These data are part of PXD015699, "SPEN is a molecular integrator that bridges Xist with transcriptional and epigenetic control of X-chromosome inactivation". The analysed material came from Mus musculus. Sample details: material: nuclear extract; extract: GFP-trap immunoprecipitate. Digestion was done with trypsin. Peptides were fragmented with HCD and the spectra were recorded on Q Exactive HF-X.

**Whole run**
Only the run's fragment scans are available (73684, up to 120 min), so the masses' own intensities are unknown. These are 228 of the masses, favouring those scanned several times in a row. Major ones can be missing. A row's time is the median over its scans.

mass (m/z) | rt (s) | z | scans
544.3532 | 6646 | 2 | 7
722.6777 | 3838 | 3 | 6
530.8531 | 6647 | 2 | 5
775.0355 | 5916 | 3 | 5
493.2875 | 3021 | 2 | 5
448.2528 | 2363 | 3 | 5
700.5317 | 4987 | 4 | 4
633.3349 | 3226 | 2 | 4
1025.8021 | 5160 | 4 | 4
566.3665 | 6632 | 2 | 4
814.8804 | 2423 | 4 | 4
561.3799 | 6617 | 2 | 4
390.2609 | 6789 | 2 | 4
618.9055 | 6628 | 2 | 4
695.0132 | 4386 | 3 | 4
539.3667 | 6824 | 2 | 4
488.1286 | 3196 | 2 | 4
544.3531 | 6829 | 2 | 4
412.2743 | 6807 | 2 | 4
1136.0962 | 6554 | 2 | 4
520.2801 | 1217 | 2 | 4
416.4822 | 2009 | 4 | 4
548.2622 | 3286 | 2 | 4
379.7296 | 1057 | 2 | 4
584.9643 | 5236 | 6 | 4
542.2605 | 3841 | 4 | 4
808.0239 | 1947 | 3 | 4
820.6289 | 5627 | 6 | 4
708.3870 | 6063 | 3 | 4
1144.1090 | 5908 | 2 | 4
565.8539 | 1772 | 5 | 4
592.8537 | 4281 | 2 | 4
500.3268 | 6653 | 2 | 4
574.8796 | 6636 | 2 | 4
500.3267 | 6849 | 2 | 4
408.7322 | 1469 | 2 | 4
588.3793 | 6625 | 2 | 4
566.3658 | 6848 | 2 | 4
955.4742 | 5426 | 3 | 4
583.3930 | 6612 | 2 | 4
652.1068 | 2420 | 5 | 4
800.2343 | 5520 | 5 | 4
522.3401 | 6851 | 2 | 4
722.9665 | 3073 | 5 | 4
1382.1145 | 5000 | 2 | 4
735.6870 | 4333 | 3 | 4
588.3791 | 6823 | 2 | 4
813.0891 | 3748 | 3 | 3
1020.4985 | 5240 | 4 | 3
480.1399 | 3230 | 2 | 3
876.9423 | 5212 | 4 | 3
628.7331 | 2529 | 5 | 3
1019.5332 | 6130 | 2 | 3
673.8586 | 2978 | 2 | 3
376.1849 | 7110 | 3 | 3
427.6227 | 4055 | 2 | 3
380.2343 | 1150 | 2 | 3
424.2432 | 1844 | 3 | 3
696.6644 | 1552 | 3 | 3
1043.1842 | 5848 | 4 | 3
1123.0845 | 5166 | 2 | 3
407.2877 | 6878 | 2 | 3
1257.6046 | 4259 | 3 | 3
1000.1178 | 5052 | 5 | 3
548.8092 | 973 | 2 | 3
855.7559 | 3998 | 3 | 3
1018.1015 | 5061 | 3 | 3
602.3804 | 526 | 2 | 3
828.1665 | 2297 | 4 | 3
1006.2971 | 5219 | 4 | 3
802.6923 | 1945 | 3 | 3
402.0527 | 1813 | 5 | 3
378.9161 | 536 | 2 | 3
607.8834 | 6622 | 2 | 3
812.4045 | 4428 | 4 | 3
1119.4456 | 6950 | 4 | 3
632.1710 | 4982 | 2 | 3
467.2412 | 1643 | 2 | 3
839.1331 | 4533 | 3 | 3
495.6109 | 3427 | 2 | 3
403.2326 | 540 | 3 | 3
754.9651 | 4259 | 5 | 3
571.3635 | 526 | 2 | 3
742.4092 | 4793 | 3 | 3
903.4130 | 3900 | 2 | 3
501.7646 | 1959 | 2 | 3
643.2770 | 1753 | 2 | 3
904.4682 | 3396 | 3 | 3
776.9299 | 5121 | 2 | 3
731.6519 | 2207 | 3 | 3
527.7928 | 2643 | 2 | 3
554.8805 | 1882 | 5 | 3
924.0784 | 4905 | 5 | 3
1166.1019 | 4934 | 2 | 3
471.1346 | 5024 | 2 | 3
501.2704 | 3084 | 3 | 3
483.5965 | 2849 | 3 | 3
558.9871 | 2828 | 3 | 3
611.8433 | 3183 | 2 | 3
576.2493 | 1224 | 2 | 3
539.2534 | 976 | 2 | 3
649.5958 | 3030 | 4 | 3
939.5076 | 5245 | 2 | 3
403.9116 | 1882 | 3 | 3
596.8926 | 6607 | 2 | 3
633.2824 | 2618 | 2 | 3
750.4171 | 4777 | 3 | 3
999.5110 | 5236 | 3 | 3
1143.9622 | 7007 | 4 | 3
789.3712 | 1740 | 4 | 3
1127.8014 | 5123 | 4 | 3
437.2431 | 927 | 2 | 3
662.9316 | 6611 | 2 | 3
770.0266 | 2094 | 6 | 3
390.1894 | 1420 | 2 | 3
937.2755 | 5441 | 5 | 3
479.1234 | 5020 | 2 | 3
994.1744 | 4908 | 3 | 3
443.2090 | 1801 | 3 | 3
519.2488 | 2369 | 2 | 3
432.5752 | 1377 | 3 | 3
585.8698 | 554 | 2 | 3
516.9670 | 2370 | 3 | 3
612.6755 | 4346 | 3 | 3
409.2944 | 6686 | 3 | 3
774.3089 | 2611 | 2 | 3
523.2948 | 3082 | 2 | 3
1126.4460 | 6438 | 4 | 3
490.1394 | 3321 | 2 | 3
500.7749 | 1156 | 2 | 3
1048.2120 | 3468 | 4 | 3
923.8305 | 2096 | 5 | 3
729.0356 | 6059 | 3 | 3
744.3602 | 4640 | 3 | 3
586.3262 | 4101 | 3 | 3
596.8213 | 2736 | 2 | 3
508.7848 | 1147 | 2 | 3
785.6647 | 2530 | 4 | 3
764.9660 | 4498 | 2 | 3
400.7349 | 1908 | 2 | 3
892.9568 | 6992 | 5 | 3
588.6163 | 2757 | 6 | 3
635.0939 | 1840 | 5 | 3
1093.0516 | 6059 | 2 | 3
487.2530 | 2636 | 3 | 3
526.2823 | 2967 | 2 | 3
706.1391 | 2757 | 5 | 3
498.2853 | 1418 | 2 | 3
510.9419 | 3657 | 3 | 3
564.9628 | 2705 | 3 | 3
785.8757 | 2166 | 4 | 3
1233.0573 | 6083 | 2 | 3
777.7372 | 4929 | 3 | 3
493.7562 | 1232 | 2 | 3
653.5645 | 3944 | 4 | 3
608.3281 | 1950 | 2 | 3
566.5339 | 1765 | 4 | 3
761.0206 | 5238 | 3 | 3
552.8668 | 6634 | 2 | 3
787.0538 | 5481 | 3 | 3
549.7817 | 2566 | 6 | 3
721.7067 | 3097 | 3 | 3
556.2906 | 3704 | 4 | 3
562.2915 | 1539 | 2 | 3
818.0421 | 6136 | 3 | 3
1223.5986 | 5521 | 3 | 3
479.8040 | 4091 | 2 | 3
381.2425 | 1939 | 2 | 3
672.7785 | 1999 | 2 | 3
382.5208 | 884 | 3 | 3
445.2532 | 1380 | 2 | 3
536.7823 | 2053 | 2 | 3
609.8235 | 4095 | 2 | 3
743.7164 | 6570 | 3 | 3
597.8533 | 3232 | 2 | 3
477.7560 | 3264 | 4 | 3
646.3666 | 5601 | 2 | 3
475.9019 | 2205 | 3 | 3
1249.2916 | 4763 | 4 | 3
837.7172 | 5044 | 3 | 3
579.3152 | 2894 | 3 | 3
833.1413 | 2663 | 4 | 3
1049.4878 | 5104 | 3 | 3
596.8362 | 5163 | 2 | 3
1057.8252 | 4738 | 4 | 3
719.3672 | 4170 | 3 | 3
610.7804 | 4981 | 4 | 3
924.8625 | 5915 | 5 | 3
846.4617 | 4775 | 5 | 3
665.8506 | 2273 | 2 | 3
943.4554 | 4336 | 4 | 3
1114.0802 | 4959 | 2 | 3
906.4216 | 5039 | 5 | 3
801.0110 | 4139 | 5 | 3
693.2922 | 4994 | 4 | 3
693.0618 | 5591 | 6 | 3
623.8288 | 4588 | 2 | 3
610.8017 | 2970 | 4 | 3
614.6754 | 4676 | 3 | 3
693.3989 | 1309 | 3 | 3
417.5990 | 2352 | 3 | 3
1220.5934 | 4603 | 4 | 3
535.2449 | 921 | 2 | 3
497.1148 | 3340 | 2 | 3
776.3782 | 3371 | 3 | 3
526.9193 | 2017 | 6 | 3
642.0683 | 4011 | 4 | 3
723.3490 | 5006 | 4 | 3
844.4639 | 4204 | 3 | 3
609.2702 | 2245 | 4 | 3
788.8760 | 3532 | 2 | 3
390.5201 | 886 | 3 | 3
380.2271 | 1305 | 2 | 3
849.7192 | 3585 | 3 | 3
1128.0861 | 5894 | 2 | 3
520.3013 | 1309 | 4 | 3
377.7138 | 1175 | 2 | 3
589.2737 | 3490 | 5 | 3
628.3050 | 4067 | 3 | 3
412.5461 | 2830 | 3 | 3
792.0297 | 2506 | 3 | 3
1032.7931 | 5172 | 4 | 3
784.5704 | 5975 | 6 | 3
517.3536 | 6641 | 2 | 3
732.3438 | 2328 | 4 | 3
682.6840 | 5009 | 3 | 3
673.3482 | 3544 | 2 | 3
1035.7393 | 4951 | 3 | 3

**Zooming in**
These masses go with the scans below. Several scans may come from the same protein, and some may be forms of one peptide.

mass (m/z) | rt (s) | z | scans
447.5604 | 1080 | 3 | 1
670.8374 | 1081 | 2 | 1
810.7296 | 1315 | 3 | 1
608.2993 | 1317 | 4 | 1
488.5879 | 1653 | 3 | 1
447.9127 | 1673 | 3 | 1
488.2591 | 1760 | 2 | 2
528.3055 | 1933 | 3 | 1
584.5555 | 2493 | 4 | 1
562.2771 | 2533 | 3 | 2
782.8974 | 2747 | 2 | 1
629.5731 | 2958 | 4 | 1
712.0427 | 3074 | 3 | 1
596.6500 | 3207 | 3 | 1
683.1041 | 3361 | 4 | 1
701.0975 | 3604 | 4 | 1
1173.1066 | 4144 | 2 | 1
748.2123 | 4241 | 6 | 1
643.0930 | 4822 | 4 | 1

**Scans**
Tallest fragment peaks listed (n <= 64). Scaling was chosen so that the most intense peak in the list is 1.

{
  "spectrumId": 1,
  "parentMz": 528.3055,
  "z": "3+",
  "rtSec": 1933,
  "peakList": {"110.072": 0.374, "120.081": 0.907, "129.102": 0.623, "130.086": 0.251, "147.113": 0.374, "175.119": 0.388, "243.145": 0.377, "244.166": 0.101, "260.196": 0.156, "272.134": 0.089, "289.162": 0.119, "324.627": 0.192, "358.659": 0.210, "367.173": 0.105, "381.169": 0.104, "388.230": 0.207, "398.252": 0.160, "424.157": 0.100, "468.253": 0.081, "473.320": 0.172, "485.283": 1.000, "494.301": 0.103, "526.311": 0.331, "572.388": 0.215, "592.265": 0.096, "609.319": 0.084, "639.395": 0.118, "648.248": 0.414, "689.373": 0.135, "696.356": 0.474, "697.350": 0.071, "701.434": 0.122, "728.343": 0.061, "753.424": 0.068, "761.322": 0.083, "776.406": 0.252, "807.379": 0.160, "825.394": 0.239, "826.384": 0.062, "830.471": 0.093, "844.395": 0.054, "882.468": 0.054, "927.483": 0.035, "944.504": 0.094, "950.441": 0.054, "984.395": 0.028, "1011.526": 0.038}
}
Peptide candidates:
#1 RIQQLNEEVGRLK - 0.99
From: Nucleoprotein TPR (Tpr, F6ZDS4)
Fragment assignments:
  129.102 y(1)-18
  130.086 y(1)-17
  147.113 y(1)
  260.196 y(2)
  398.252 b(3)
  473.320 y(4)
  526.311 b(4)
  572.388 y(5)
  639.395 b(5)
  701.434 y(6)
  753.424 b(6)
  830.471 y(7)
  882.468 b(7)
  927.483 y(8)-17
  944.504 y(8)
  1011.526 b(8)
Probably mixed in: SHHDGNLESDSFLK (3+, m/z 529.25): y(4) 494.301, b(6) 648.248, y(6) 696.356, y(7) 825.394

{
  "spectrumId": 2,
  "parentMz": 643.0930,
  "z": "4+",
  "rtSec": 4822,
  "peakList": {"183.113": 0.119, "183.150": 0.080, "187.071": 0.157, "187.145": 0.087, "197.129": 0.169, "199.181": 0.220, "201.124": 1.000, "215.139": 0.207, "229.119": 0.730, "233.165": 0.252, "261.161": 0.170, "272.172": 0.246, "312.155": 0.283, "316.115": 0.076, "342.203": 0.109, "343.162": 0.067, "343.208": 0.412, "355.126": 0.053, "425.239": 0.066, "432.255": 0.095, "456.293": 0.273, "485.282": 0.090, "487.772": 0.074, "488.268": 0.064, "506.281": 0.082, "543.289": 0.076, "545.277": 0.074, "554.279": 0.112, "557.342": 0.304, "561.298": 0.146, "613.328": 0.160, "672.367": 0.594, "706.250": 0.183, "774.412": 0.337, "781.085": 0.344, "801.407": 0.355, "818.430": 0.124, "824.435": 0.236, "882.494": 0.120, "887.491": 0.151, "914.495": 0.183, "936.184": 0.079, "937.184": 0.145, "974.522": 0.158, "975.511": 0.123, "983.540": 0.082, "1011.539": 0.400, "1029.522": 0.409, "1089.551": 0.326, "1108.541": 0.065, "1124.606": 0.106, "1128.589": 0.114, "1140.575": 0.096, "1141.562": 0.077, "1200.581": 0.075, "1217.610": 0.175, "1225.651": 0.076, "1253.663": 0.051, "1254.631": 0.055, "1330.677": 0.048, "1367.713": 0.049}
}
Peptide candidates:
#1 VELLERELQELQDSLNVEREK - 0.99
From: Nucleoprotein TPR (Tpr, F6ZDS4)
Fragment assignments:
  201.124 a(2)
  229.119 b(2)
  342.203 b(3)
  343.162 internal-NVE
  432.255 y(3)
  487.772 y(8)^2
  543.289 y(4)-18
  545.277 y(9)^2
  561.298 y(4)
  774.412 y(6)
  781.085 y(19)^3
  887.491 y(7)
  974.522 y(8)
  1089.551 y(9)
  1200.581 y(10)-17
  1217.610 y(10)
  1330.677 y(11)

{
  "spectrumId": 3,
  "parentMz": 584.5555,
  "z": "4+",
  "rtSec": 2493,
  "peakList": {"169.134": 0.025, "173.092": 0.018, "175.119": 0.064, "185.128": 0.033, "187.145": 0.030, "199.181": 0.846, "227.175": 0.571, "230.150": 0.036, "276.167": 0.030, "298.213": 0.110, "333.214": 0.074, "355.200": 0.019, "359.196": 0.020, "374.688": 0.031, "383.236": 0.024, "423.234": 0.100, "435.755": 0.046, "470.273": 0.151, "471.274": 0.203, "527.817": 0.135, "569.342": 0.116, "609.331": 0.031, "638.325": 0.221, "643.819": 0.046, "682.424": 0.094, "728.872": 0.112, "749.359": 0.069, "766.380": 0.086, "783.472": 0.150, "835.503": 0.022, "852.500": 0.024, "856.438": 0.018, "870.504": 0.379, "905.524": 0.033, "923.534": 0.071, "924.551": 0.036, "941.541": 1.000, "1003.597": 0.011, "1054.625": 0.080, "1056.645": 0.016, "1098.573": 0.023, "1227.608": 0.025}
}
Peptide candidates:
#1 TKELETAQDRNLGIQSQFTR - 0.90
From: Nucleoprotein TPR (Tpr, F6ZDS4)
Fragment assignments:
  175.119 y(1)
  230.150 b(2)
  276.167 y(2)
  359.196 b(3)
  374.688 y(6)-18^2
  423.234 y(3)
  638.325 y(5)
  643.819 b(11)^2
  728.872 b(13)^2
  749.359 y(6)-17
  766.380 y(6)
Probably mixed in: LLASTLVHSVK (2+, m/z 584.36): b(2) 227.175, b(3) 298.213, y(3) 333.214, y(4) 470.273, y(5) 569.342, y(6) 682.424, y(7) 783.472, b(8) 835.503, y(8) 870.504, y(9) 941.541, y(10) 1054.625

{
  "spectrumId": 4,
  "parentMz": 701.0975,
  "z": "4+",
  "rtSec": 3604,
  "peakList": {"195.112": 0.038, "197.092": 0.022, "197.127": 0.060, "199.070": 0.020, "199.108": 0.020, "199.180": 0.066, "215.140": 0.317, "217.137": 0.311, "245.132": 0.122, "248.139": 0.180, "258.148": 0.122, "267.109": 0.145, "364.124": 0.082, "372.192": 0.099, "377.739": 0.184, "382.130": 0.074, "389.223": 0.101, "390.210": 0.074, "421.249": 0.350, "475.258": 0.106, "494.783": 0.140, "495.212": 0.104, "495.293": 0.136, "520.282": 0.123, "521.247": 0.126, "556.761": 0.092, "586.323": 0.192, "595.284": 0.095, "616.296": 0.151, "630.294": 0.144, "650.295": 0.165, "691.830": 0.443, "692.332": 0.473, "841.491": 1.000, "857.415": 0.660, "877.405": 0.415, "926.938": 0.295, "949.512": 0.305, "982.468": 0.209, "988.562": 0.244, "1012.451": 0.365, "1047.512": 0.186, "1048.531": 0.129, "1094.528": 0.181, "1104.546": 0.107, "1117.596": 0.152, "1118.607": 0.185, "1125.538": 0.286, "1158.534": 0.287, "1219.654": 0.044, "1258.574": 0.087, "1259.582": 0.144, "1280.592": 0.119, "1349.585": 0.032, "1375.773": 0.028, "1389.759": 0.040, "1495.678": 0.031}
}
Peptide candidates:
#1 TIQDHLLQVEESKDQMEKEMLEK - 0.90
From: Nucleoprotein TPR (Tpr, F6ZDS4)
Fragment assignments:
  197.127 b(2)-18
  215.140 b(2)
  258.148 y(2)-18
  475.258 b(8)^2
  520.282 y(4)
  595.284 b(5)
  877.405 y(14)^2
  926.938 y(15)^2
  949.512 b(8)
  1047.512 y(17)^2
  1280.592 y(10)
Probably mixed in: HEDLKDMLEFPAQELRK (3+, m/z 700.36): b(2) 267.109, y(7) 841.491, b(8) 982.468, y(8) 988.562, y(9) 1117.596, b(10) 1258.574

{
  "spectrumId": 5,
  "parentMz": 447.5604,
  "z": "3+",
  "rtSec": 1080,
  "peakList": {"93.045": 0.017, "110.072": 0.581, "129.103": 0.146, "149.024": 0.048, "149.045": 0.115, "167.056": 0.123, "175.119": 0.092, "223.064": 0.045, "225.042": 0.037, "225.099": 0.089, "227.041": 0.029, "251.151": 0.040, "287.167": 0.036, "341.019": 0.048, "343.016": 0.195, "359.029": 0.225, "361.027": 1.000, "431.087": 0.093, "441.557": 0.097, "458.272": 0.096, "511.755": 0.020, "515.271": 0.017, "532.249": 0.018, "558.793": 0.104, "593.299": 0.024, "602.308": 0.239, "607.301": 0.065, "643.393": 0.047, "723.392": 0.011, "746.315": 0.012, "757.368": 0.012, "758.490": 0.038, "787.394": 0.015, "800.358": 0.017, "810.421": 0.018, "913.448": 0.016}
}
Peptide candidates:
#1 HSSVLERDNQR - 0.99
From: Nucleoprotein TPR (Tpr, F6ZDS4)
Fragment assignments:
  110.072 imm(H)
  175.119 y(1)
  225.099 b(2)
  441.557 parent-18^3
  515.271 y(8)^2
  532.249 y(4)
  558.793 y(9)^2
  593.299 y(10)-18^2
  602.308 y(10)^2
  913.448 y(7)-17

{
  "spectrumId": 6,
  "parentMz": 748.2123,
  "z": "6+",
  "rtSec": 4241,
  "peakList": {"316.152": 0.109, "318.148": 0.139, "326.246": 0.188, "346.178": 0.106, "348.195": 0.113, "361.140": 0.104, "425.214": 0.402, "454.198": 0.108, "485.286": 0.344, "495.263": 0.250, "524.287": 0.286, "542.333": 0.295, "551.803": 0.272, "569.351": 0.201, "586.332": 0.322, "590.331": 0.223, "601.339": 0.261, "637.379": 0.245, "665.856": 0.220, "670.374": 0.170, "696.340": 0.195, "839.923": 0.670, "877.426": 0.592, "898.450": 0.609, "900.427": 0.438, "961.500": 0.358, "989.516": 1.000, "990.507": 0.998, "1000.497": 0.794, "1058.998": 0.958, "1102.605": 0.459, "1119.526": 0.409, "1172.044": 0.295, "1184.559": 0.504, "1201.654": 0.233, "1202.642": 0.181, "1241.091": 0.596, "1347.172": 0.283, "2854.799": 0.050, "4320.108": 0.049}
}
Peptide candidates:
#1 VLLMELEEARGNHVIRDEEVSSADISSSSEVISQHLVSYR - 0.90
From: Nucleoprotein TPR (Tpr, F6ZDS4)
Fragment assignments:
  316.152 internal-EVS
  326.246 b(3)
  425.214 y(3)
  495.263 y(8)^2
  524.287 y(4)
  551.803 y(9)^2
  586.332 b(5)
  601.339 y(10)^2
  637.379 y(5)
  665.856 y(11)^2
  839.923 y(15)^2
  898.450 b(24)^3
  989.516 y(8)
  1102.605 y(9)
  1201.654 y(10)
  1347.172 b(24)^2

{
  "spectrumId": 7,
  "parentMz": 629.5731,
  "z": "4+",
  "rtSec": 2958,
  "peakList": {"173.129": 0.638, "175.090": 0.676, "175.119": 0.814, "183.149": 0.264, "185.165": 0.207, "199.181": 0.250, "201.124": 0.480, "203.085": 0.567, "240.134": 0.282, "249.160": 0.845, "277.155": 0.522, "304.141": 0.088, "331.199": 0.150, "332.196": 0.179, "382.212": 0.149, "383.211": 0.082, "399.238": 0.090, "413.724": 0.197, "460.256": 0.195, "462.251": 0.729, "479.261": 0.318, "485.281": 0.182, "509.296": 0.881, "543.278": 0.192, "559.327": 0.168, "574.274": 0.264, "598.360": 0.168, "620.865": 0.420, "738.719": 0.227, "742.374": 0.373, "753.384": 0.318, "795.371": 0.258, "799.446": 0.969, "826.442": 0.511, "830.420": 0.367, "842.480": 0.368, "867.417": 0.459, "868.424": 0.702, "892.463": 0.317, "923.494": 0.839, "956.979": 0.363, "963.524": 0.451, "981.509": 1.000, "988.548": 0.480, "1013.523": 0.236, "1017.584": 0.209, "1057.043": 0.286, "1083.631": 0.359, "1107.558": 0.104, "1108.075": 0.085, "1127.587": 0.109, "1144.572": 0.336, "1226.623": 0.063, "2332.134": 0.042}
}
Peptide candidates:
#1 AMVTSLEDSLNKEKQVTEEVHK - 0.90
From: Nucleoprotein TPR (Tpr, F6ZDS4)
Fragment assignments:
  175.090 a(2)
  203.085 b(2)
  738.719 y(19)^3
  742.374 y(6)
  826.442 y(14)-17^2
  892.463 y(15)^2
  956.979 y(16)^2
  1013.523 y(17)^2
  1057.043 y(18)^2
  1107.558 y(19)^2
  1226.623 y(10)

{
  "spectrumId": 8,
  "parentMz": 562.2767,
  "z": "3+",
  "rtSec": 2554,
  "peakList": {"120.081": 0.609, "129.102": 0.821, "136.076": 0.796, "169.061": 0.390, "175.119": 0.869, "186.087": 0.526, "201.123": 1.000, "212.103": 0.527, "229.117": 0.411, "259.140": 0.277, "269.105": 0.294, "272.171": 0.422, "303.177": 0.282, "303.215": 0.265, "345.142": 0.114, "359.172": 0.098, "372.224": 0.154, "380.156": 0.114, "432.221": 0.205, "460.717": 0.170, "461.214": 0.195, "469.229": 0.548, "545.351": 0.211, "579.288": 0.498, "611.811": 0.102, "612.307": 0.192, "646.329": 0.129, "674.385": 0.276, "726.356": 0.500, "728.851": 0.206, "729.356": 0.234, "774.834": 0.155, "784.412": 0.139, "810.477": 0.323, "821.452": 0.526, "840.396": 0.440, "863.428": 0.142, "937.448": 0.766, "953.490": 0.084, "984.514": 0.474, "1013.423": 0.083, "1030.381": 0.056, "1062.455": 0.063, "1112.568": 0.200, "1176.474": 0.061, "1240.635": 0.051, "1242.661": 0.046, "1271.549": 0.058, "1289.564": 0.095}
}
Peptide candidates:
#1 VESEQQYFEIEKR - 0.99
From: Nucleoprotein TPR (Tpr, F6ZDS4)
Fragment assignments:
  120.081 imm(F)
  136.076 imm(Y)
  175.119 y(1)
  201.123 a(2)
  229.117 b(2)
  303.215 y(2)
  345.142 internal-SEQ
  611.811 y(9)-18^2
  612.307 y(9)-17^2
  674.385 y(5)
  728.851 y(11)^2
  729.356 y(11)^2 M+1
  821.452 y(6)
  984.514 y(7)
  1112.568 y(8)
  1240.635 y(9)
Probably mixed in: ANPNFFEQR (2+, m/z 561.77): b(2) 186.087, y(2) 303.177, y(3) 432.221, y(4) 579.288, y(5) 726.356, y(6) 840.396, y(7) 937.448

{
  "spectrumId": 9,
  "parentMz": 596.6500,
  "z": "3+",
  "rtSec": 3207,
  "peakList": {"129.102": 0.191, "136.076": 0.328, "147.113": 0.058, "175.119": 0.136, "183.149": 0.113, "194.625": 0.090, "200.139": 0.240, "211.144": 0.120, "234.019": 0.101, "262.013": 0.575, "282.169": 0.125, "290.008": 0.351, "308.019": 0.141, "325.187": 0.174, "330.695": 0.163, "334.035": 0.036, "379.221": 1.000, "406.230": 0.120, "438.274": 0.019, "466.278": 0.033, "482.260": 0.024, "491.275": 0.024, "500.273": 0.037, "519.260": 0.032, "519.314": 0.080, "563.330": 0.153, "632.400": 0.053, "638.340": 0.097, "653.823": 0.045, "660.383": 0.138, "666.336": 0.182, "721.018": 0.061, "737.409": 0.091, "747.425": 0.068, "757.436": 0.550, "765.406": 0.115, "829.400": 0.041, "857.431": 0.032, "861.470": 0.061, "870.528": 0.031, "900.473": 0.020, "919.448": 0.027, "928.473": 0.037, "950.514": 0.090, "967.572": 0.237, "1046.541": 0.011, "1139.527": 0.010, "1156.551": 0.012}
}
Peptide candidates:
#1 LEKELENANDLLSATK - 0.90
From: Nucleoprotein TPR (Tpr, F6ZDS4)
Fragment assignments:
  129.102 y(1)-18
  147.113 y(1)
  406.230 y(4)
  482.260 b(4)-18
  500.273 b(4)
  519.314 y(5)
  632.400 y(6)
  747.425 y(7)
  861.470 y(8)
  1046.541 y(10)
  1139.527 b(10)-17
  1156.551 b(10)

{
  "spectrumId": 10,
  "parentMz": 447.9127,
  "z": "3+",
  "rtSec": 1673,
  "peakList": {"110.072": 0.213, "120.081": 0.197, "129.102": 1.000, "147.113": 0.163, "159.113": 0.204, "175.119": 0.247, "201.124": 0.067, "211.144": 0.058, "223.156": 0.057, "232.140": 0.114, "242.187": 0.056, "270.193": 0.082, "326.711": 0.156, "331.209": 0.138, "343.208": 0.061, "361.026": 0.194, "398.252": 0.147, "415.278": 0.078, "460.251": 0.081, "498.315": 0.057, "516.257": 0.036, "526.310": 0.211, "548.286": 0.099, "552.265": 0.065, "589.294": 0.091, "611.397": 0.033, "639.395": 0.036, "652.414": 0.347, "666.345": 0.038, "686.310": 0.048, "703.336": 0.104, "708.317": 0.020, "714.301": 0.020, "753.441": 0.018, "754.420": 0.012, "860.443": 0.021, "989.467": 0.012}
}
Relative to scan 1, this peptide measures about 241.18 Da lighter. The peaks in common include scan 1's b(3), b(4), b(5) and b(6). Moved by the same mass: scan 1's y(4) to 232.140 (y(2) here), y(5) to 331.209 (y(3) here), y(6) to 460.251 (y(4) here), y(7) to 589.294 (y(5) here), y(8) to 703.336 (y(6) here).
Peptide candidates:
#1 RIQQLNEEVGR - 0.99
From: Nucleoprotein TPR (Tpr, F6ZDS4)
Fragment assignments:
  175.119 y(1)
  232.140 y(2)
  270.193 b(2)
  331.209 y(3)
  398.252 b(3)
  460.251 y(4)
  498.315 a(4)
  526.310 b(4)
  589.294 y(5)
  611.397 a(5)
  639.395 b(5)
  686.310 y(6)-17
  703.336 y(6)
  753.441 b(6)

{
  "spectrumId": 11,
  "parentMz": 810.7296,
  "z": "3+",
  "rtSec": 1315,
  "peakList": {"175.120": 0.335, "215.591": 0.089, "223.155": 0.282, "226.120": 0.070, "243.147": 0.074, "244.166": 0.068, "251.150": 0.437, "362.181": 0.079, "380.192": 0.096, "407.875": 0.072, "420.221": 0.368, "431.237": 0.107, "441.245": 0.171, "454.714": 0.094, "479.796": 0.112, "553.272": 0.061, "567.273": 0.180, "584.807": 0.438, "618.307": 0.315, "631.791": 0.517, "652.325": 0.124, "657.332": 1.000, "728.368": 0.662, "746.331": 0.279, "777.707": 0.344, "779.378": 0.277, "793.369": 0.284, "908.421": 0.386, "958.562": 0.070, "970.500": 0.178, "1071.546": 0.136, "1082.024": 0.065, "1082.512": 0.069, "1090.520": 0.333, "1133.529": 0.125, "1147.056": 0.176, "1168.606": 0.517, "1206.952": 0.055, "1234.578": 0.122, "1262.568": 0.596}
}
Peptide candidates:
#1 HLEQRDEPQEPTNKAPEQQR - 0.99
From: Nucleoprotein TPR (Tpr, F6ZDS4)
Fragment assignments:
  175.120 y(1)
  223.155 a(2)
  226.120 internal-PQ
  243.147 internal-NK
  251.150 b(2)
  362.181 b(3)-18
  380.192 b(3)
  420.221 y(7)-17^2
  431.237 y(3)
  441.245 internal-PTNK
  454.714 b(7)^2
  567.273 b(9)^2
  584.807 y(10)^2
  631.791 b(10)^2
  657.332 y(5)
  728.368 y(6)
  779.378 b(6)
  908.421 b(7)
  970.500 y(8)
  1071.546 y(9)
  1090.520 y(18)^2
  1133.529 b(9)
  1147.056 y(19)^2
  1168.606 y(10)
  1234.578 a(10)
  1262.568 b(10)

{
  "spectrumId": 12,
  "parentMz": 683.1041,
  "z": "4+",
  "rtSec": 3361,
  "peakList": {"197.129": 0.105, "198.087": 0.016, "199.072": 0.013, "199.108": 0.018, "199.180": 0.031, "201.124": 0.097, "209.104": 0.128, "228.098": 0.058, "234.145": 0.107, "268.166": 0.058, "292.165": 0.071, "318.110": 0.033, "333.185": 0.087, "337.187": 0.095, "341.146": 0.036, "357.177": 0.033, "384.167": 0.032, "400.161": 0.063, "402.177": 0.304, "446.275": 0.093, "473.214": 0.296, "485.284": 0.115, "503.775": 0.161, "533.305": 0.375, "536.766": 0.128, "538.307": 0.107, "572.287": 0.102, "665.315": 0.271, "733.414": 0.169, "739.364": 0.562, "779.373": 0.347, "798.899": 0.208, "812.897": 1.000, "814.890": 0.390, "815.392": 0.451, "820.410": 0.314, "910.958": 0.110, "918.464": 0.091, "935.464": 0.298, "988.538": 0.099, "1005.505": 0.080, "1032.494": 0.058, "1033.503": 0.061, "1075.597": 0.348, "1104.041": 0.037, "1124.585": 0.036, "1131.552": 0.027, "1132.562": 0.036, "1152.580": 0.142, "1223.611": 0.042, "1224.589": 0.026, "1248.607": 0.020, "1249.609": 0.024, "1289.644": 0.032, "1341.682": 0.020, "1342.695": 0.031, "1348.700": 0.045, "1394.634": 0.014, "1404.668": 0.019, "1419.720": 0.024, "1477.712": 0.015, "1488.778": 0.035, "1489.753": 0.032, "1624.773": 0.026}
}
Peptide candidates:
#1 YERELMLHAADVEALQAAKEQVSK - 0.90
From: Nucleoprotein TPR (Tpr, F6ZDS4)
Fragment assignments:
  234.145 y(2)
  357.177 internal-EQV
  536.766 b(8)^2
  572.287 b(9)^2
  665.315 b(11)^2
  779.373 b(13)^2
  814.890 b(14)^2
  815.392 b(14)^2 M+1
  935.464 b(7)
  988.538 y(9)

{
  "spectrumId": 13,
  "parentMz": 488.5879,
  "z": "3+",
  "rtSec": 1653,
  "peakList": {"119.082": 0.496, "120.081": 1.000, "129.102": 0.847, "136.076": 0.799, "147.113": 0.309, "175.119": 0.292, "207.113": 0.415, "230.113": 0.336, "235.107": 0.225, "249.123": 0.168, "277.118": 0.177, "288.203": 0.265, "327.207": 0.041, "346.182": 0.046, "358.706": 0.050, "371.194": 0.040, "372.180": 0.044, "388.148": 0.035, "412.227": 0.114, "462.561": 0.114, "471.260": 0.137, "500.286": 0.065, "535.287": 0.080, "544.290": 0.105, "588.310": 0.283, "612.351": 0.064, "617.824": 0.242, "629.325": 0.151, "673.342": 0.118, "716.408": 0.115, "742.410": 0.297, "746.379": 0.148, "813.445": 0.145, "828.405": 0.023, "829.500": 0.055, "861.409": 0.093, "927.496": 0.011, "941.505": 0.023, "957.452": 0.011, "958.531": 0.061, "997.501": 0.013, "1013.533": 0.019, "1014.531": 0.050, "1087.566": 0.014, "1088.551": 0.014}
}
Peptide candidates:
#1 TQFEELKAQQNK - 0.99
From: Nucleoprotein TPR (Tpr, F6ZDS4)
Fragment assignments:
  120.081 imm(F)
  129.102 y(1)-18
  147.113 y(1)
  230.113 b(2)
  358.706 y(6)^2
  471.260 y(8)-17^2
  535.287 y(9)-18^2
  544.290 y(9)^2
  588.310 y(5)
  617.824 y(10)^2
  673.342 y(11)-17^2
  716.408 y(6)
  941.505 y(8)-17
  958.531 y(8)
  1087.566 y(9)

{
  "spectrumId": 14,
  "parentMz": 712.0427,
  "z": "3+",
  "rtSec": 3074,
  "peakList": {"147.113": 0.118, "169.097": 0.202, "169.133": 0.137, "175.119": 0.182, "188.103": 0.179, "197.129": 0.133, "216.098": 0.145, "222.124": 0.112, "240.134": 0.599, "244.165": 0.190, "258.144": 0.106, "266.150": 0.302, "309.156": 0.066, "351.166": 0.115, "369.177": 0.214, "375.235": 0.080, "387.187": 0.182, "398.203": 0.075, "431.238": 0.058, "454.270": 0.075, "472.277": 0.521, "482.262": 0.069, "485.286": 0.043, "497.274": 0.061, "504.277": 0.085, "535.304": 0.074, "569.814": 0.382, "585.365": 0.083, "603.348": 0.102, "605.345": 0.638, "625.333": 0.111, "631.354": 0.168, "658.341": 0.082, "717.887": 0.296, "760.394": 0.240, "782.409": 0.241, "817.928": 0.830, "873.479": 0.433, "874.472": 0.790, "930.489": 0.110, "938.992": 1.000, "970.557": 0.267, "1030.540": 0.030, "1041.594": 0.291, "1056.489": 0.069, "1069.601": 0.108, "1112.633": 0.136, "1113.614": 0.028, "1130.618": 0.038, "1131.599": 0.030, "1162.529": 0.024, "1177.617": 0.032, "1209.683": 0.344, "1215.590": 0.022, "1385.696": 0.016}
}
Peptide candidates:
#1 EKEIAETRFEVAQVESLR - 0.99
From: Nucleoprotein TPR (Tpr, F6ZDS4)
Fragment assignments:
  175.119 y(1)
  240.134 b(2)-18
  258.144 b(2)
  369.177 b(3)-18
  375.235 y(3)
  387.187 b(3)
  482.262 b(4)-18
  504.277 y(4)
  603.348 y(5)
  717.887 y(12)^2
  782.409 y(13)^2
  817.928 y(14)^2
  874.472 y(15)^2
  938.992 y(16)^2
  1177.617 y(10)
  1215.590 b(10)-18
  1385.696 b(12)-18

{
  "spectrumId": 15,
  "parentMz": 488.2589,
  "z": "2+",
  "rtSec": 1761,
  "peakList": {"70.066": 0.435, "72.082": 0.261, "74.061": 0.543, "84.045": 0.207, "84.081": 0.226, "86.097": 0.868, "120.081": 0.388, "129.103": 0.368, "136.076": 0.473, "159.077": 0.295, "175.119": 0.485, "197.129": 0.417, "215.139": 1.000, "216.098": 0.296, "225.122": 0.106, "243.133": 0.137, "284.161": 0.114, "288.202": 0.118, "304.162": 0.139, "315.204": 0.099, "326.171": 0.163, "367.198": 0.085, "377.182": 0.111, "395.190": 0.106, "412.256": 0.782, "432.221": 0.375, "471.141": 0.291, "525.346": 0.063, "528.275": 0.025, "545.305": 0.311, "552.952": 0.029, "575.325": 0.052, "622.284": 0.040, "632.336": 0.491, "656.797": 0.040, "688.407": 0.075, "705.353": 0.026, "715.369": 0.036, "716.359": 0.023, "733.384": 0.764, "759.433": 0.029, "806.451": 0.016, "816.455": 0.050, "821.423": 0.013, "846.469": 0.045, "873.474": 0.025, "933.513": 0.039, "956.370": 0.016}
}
Peptide candidates:
#1 EITSLQER - 0.99
From: Nucleoprotein TPR (Tpr, F6ZDS4)
Fragment assignments:
  74.061 imm(T)
  84.045 imm(E-18)
  86.097 imm(L/I)
  175.119 y(1)
  215.139 a(2)
  225.122 b(2)-18
  243.133 b(2)
  304.162 y(2)
  326.171 b(3)-18
  367.198 y(6)^2
  432.221 y(3)
  528.275 y(4)-17
  545.305 y(4)
  632.336 y(5)
  715.369 y(6)-18
  716.359 y(6)-17
  733.384 y(6)
  846.469 y(7)

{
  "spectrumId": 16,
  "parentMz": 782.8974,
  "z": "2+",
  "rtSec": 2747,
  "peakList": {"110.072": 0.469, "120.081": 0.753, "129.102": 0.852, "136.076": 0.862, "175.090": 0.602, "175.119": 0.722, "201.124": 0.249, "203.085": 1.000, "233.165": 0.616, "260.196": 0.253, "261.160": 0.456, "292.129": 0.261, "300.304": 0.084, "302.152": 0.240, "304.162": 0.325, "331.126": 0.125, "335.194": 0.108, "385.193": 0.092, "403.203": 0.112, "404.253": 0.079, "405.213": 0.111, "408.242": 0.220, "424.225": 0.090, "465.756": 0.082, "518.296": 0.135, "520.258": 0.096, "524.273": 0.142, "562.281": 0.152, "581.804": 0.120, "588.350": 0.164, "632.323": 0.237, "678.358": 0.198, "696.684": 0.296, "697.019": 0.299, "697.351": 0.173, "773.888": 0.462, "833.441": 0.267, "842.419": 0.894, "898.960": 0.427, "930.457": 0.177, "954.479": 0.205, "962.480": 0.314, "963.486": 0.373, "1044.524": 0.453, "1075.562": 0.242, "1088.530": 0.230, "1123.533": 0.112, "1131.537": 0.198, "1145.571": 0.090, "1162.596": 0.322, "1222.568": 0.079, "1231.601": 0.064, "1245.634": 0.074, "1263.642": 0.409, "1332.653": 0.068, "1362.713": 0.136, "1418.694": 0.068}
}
Compared with scan 7, the neutral mass is about 950.48 Da lighter. Shared peaks include that scan's b(2). Moved by the same mass, divided by the ion's charge: that scan's y(18)^2 to 581.804 (y(10)^2 here), y(19)^2 to 632.323 (y(11)^2 here).
Peptide candidates:
#1 AMVTSLEDSLNKEK - 0.99
From: Nucleoprotein TPR (Tpr, F6ZDS4)
Fragment assignments:
  129.102 y(1)-18
  175.090 a(2)
  203.085 b(2)
  302.152 b(3)
  385.193 b(4)-18
  403.203 b(4)
  404.253 y(3)
  518.296 y(4)
  581.804 y(10)^2
  632.323 y(11)^2
  773.888 parent-18^2
  833.441 y(7)
  962.480 y(8)
  963.486 y(8) M+1
  1075.562 y(9)
  1145.571 y(10)-17
  1162.596 y(10)
  1245.634 y(11)-18
  1263.642 y(11)
  1362.713 y(12)
  1418.694 b(13)

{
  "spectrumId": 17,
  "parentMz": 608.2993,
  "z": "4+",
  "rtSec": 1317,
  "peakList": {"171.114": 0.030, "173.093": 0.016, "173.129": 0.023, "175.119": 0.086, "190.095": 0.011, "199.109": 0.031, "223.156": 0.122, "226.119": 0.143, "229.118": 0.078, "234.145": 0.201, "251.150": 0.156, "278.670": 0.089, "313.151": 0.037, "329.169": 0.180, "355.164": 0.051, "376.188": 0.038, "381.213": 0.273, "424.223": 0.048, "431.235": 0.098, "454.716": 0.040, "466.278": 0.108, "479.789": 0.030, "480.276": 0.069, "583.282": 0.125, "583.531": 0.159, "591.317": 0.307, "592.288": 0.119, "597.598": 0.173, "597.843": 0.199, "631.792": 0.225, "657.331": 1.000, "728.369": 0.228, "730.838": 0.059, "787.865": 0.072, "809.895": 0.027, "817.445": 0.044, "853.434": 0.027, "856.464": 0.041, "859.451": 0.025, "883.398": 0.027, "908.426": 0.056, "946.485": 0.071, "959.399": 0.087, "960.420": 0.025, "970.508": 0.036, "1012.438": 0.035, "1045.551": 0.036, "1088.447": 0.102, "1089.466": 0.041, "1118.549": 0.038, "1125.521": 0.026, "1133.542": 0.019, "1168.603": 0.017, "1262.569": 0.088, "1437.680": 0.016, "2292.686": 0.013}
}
The same neutral mass as scan 11, at another charge and at about the same time. Recurring here: that scan's b(10), b(10)^2, y(1), y(3), y(5), y(6), y(8) and y(10).
Peptide candidates:
#1 HLEQRDEPQEPTNKAPEQQR - 0.99
From: Nucleoprotein TPR (Tpr, F6ZDS4)
Fragment assignments:
  171.114 internal-PT-28
  175.119 y(1)
  199.109 internal-PT
  223.156 a(2)
  226.119 internal-PQ
  251.150 b(2)
  313.151 internal-PTN
  329.169 y(5)^2
  355.164 internal-EPQ
  431.235 y(3)
  454.716 b(7)^2
  631.792 b(10)^2
  657.331 y(5)
  728.369 y(6)
  730.838 b(12)^2
  787.865 b(13)^2
  856.464 y(7)
  908.426 b(7)
  970.508 y(8)
  1133.542 b(9)
  1168.603 y(10)
  1262.569 b(10)

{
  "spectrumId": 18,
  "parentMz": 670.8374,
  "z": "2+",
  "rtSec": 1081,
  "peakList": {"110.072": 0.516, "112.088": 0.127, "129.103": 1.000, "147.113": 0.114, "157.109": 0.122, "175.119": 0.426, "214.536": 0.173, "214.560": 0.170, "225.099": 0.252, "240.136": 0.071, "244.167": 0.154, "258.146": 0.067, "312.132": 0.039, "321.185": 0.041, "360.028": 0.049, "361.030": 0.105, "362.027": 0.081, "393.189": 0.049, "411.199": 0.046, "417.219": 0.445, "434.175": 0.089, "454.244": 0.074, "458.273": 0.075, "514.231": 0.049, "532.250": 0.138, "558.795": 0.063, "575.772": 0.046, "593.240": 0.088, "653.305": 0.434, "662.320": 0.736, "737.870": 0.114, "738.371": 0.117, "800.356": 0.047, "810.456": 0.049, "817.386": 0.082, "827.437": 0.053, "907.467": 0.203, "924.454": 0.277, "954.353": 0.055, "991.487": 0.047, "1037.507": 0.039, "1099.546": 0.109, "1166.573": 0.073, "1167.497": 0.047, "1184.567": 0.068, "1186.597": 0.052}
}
The same neutral mass as scan 5, at another charge and at about the same time. Recurring here: that scan's b(2), y(1), y(4) and y(9)^2.
Peptide candidates:
#1 HSSVLERDNQR - 0.99
From: Nucleoprotein TPR (Tpr, F6ZDS4)
Fragment assignments:
  110.072 imm(H)
  112.088 imm(R-17)
  157.109 y(1)-18
  175.119 y(1)
  225.099 b(2)
  312.132 b(3)
  393.189 b(4)-18
  411.199 b(4)
  417.219 y(3)
  514.231 y(4)-18
  532.250 y(4)
  558.795 y(9)^2
  662.320 parent-17^2
  800.356 y(6)-17
  817.386 y(6)
  924.454 b(8)
  1099.546 y(9)-17
  1166.573 b(10)
  1186.597 y(10)-17

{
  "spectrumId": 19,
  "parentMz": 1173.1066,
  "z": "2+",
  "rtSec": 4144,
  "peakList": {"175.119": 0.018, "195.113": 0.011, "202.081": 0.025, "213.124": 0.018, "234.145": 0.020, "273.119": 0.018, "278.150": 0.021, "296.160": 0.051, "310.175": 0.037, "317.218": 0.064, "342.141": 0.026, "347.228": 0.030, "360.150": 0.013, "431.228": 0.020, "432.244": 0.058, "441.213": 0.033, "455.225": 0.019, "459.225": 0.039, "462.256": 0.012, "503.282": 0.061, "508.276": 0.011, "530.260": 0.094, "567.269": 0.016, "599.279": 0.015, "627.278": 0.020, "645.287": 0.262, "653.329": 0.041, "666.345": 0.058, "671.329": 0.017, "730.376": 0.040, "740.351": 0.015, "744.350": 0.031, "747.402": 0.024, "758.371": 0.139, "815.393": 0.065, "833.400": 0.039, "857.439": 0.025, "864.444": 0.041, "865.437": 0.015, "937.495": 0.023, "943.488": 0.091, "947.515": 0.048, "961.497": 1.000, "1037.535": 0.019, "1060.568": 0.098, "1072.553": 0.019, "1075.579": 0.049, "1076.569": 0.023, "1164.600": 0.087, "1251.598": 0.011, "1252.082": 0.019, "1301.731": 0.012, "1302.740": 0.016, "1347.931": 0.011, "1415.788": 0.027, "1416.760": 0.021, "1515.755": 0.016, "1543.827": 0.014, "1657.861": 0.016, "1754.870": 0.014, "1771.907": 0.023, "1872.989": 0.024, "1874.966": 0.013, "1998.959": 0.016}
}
Peptide candidates:
#1 SNASLTNNQNLIQSLREDLSK - 0.99
From: Nucleoprotein TPR (Tpr, F6ZDS4)
Fragment assignments:
  202.081 b(2)
  234.145 y(2)
  273.119 b(3)
  342.141 b(4)-18
  347.228 y(3)
  360.150 b(4)
  455.225 b(5)-18
  462.256 y(4)
  730.376 y(6)-17
  747.402 y(6)
  947.515 y(8)
  1072.553 y(19)^2
  1075.579 y(9)
  1164.600 parent-17^2
  1301.731 y(11)
  1302.740 y(11) M+1
  1415.788 y(12)
  1543.827 y(13)
  1657.861 y(14)
  1754.870 y(15)-17
  1771.907 y(15)
  1872.989 y(16)
  1998.959 b(18)

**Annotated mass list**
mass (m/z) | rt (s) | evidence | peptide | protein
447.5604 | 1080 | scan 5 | HSSVLERDNQR | Tpr
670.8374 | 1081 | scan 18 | HSSVLERDNQR | Tpr
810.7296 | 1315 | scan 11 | HLEQRDEPQEPTNKAPEQQR | Tpr
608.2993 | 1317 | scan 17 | HLEQRDEPQEPTNKAPEQQR | Tpr
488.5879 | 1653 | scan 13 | TQFEELKAQQNK | Tpr
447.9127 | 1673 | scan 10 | RIQQLNEEVGR | Tpr
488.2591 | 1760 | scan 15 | EITSLQER | Tpr
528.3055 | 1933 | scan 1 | RIQQLNEEVGRLK | Tpr
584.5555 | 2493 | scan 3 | TKELETAQDRNLGIQSQFTR | Tpr
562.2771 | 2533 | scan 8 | VESEQQYFEIEKR | Tpr
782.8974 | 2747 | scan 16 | AMVTSLEDSLNKEK | Tpr
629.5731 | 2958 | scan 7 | AMVTSLEDSLNKEKQVTEEVHK | Tpr
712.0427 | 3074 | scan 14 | EKEIAETRFEVAQVESLR | Tpr
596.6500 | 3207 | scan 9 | LEKELENANDLLSATK | Tpr
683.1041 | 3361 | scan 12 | YERELMLHAADVEALQAAKEQVSK | Tpr
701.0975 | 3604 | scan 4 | TIQDHLLQVEESKDQMEKEMLEK | Tpr
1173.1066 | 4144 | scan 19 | SNASLTNNQNLIQSLREDLSK | Tpr
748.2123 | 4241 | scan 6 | VLLMELEEARGNHVIRDEEVSSADISSSSEVISQHLVSYR | Tpr
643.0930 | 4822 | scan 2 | VELLERELQELQDSLNVEREK | Tpr

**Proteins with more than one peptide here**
- Scans 1, 2, 3, 4, 5, 6, 7, 8, 9, 10, 11, 12, 13, 14, 15, 16, 17, 18 and 19: 17 peptides of Nucleoprotein TPR (Tpr, F6ZDS4). These scans cover residues 122-134, 170-189, 397-419, 423-438, 552-562, 576-615, 812-819, 1041-1062, 1156-1179, 1280-1297, 1302-1322, 1441-1453, 1459-1479, 1517-1528 and 1694-1713 of its 2431 residues.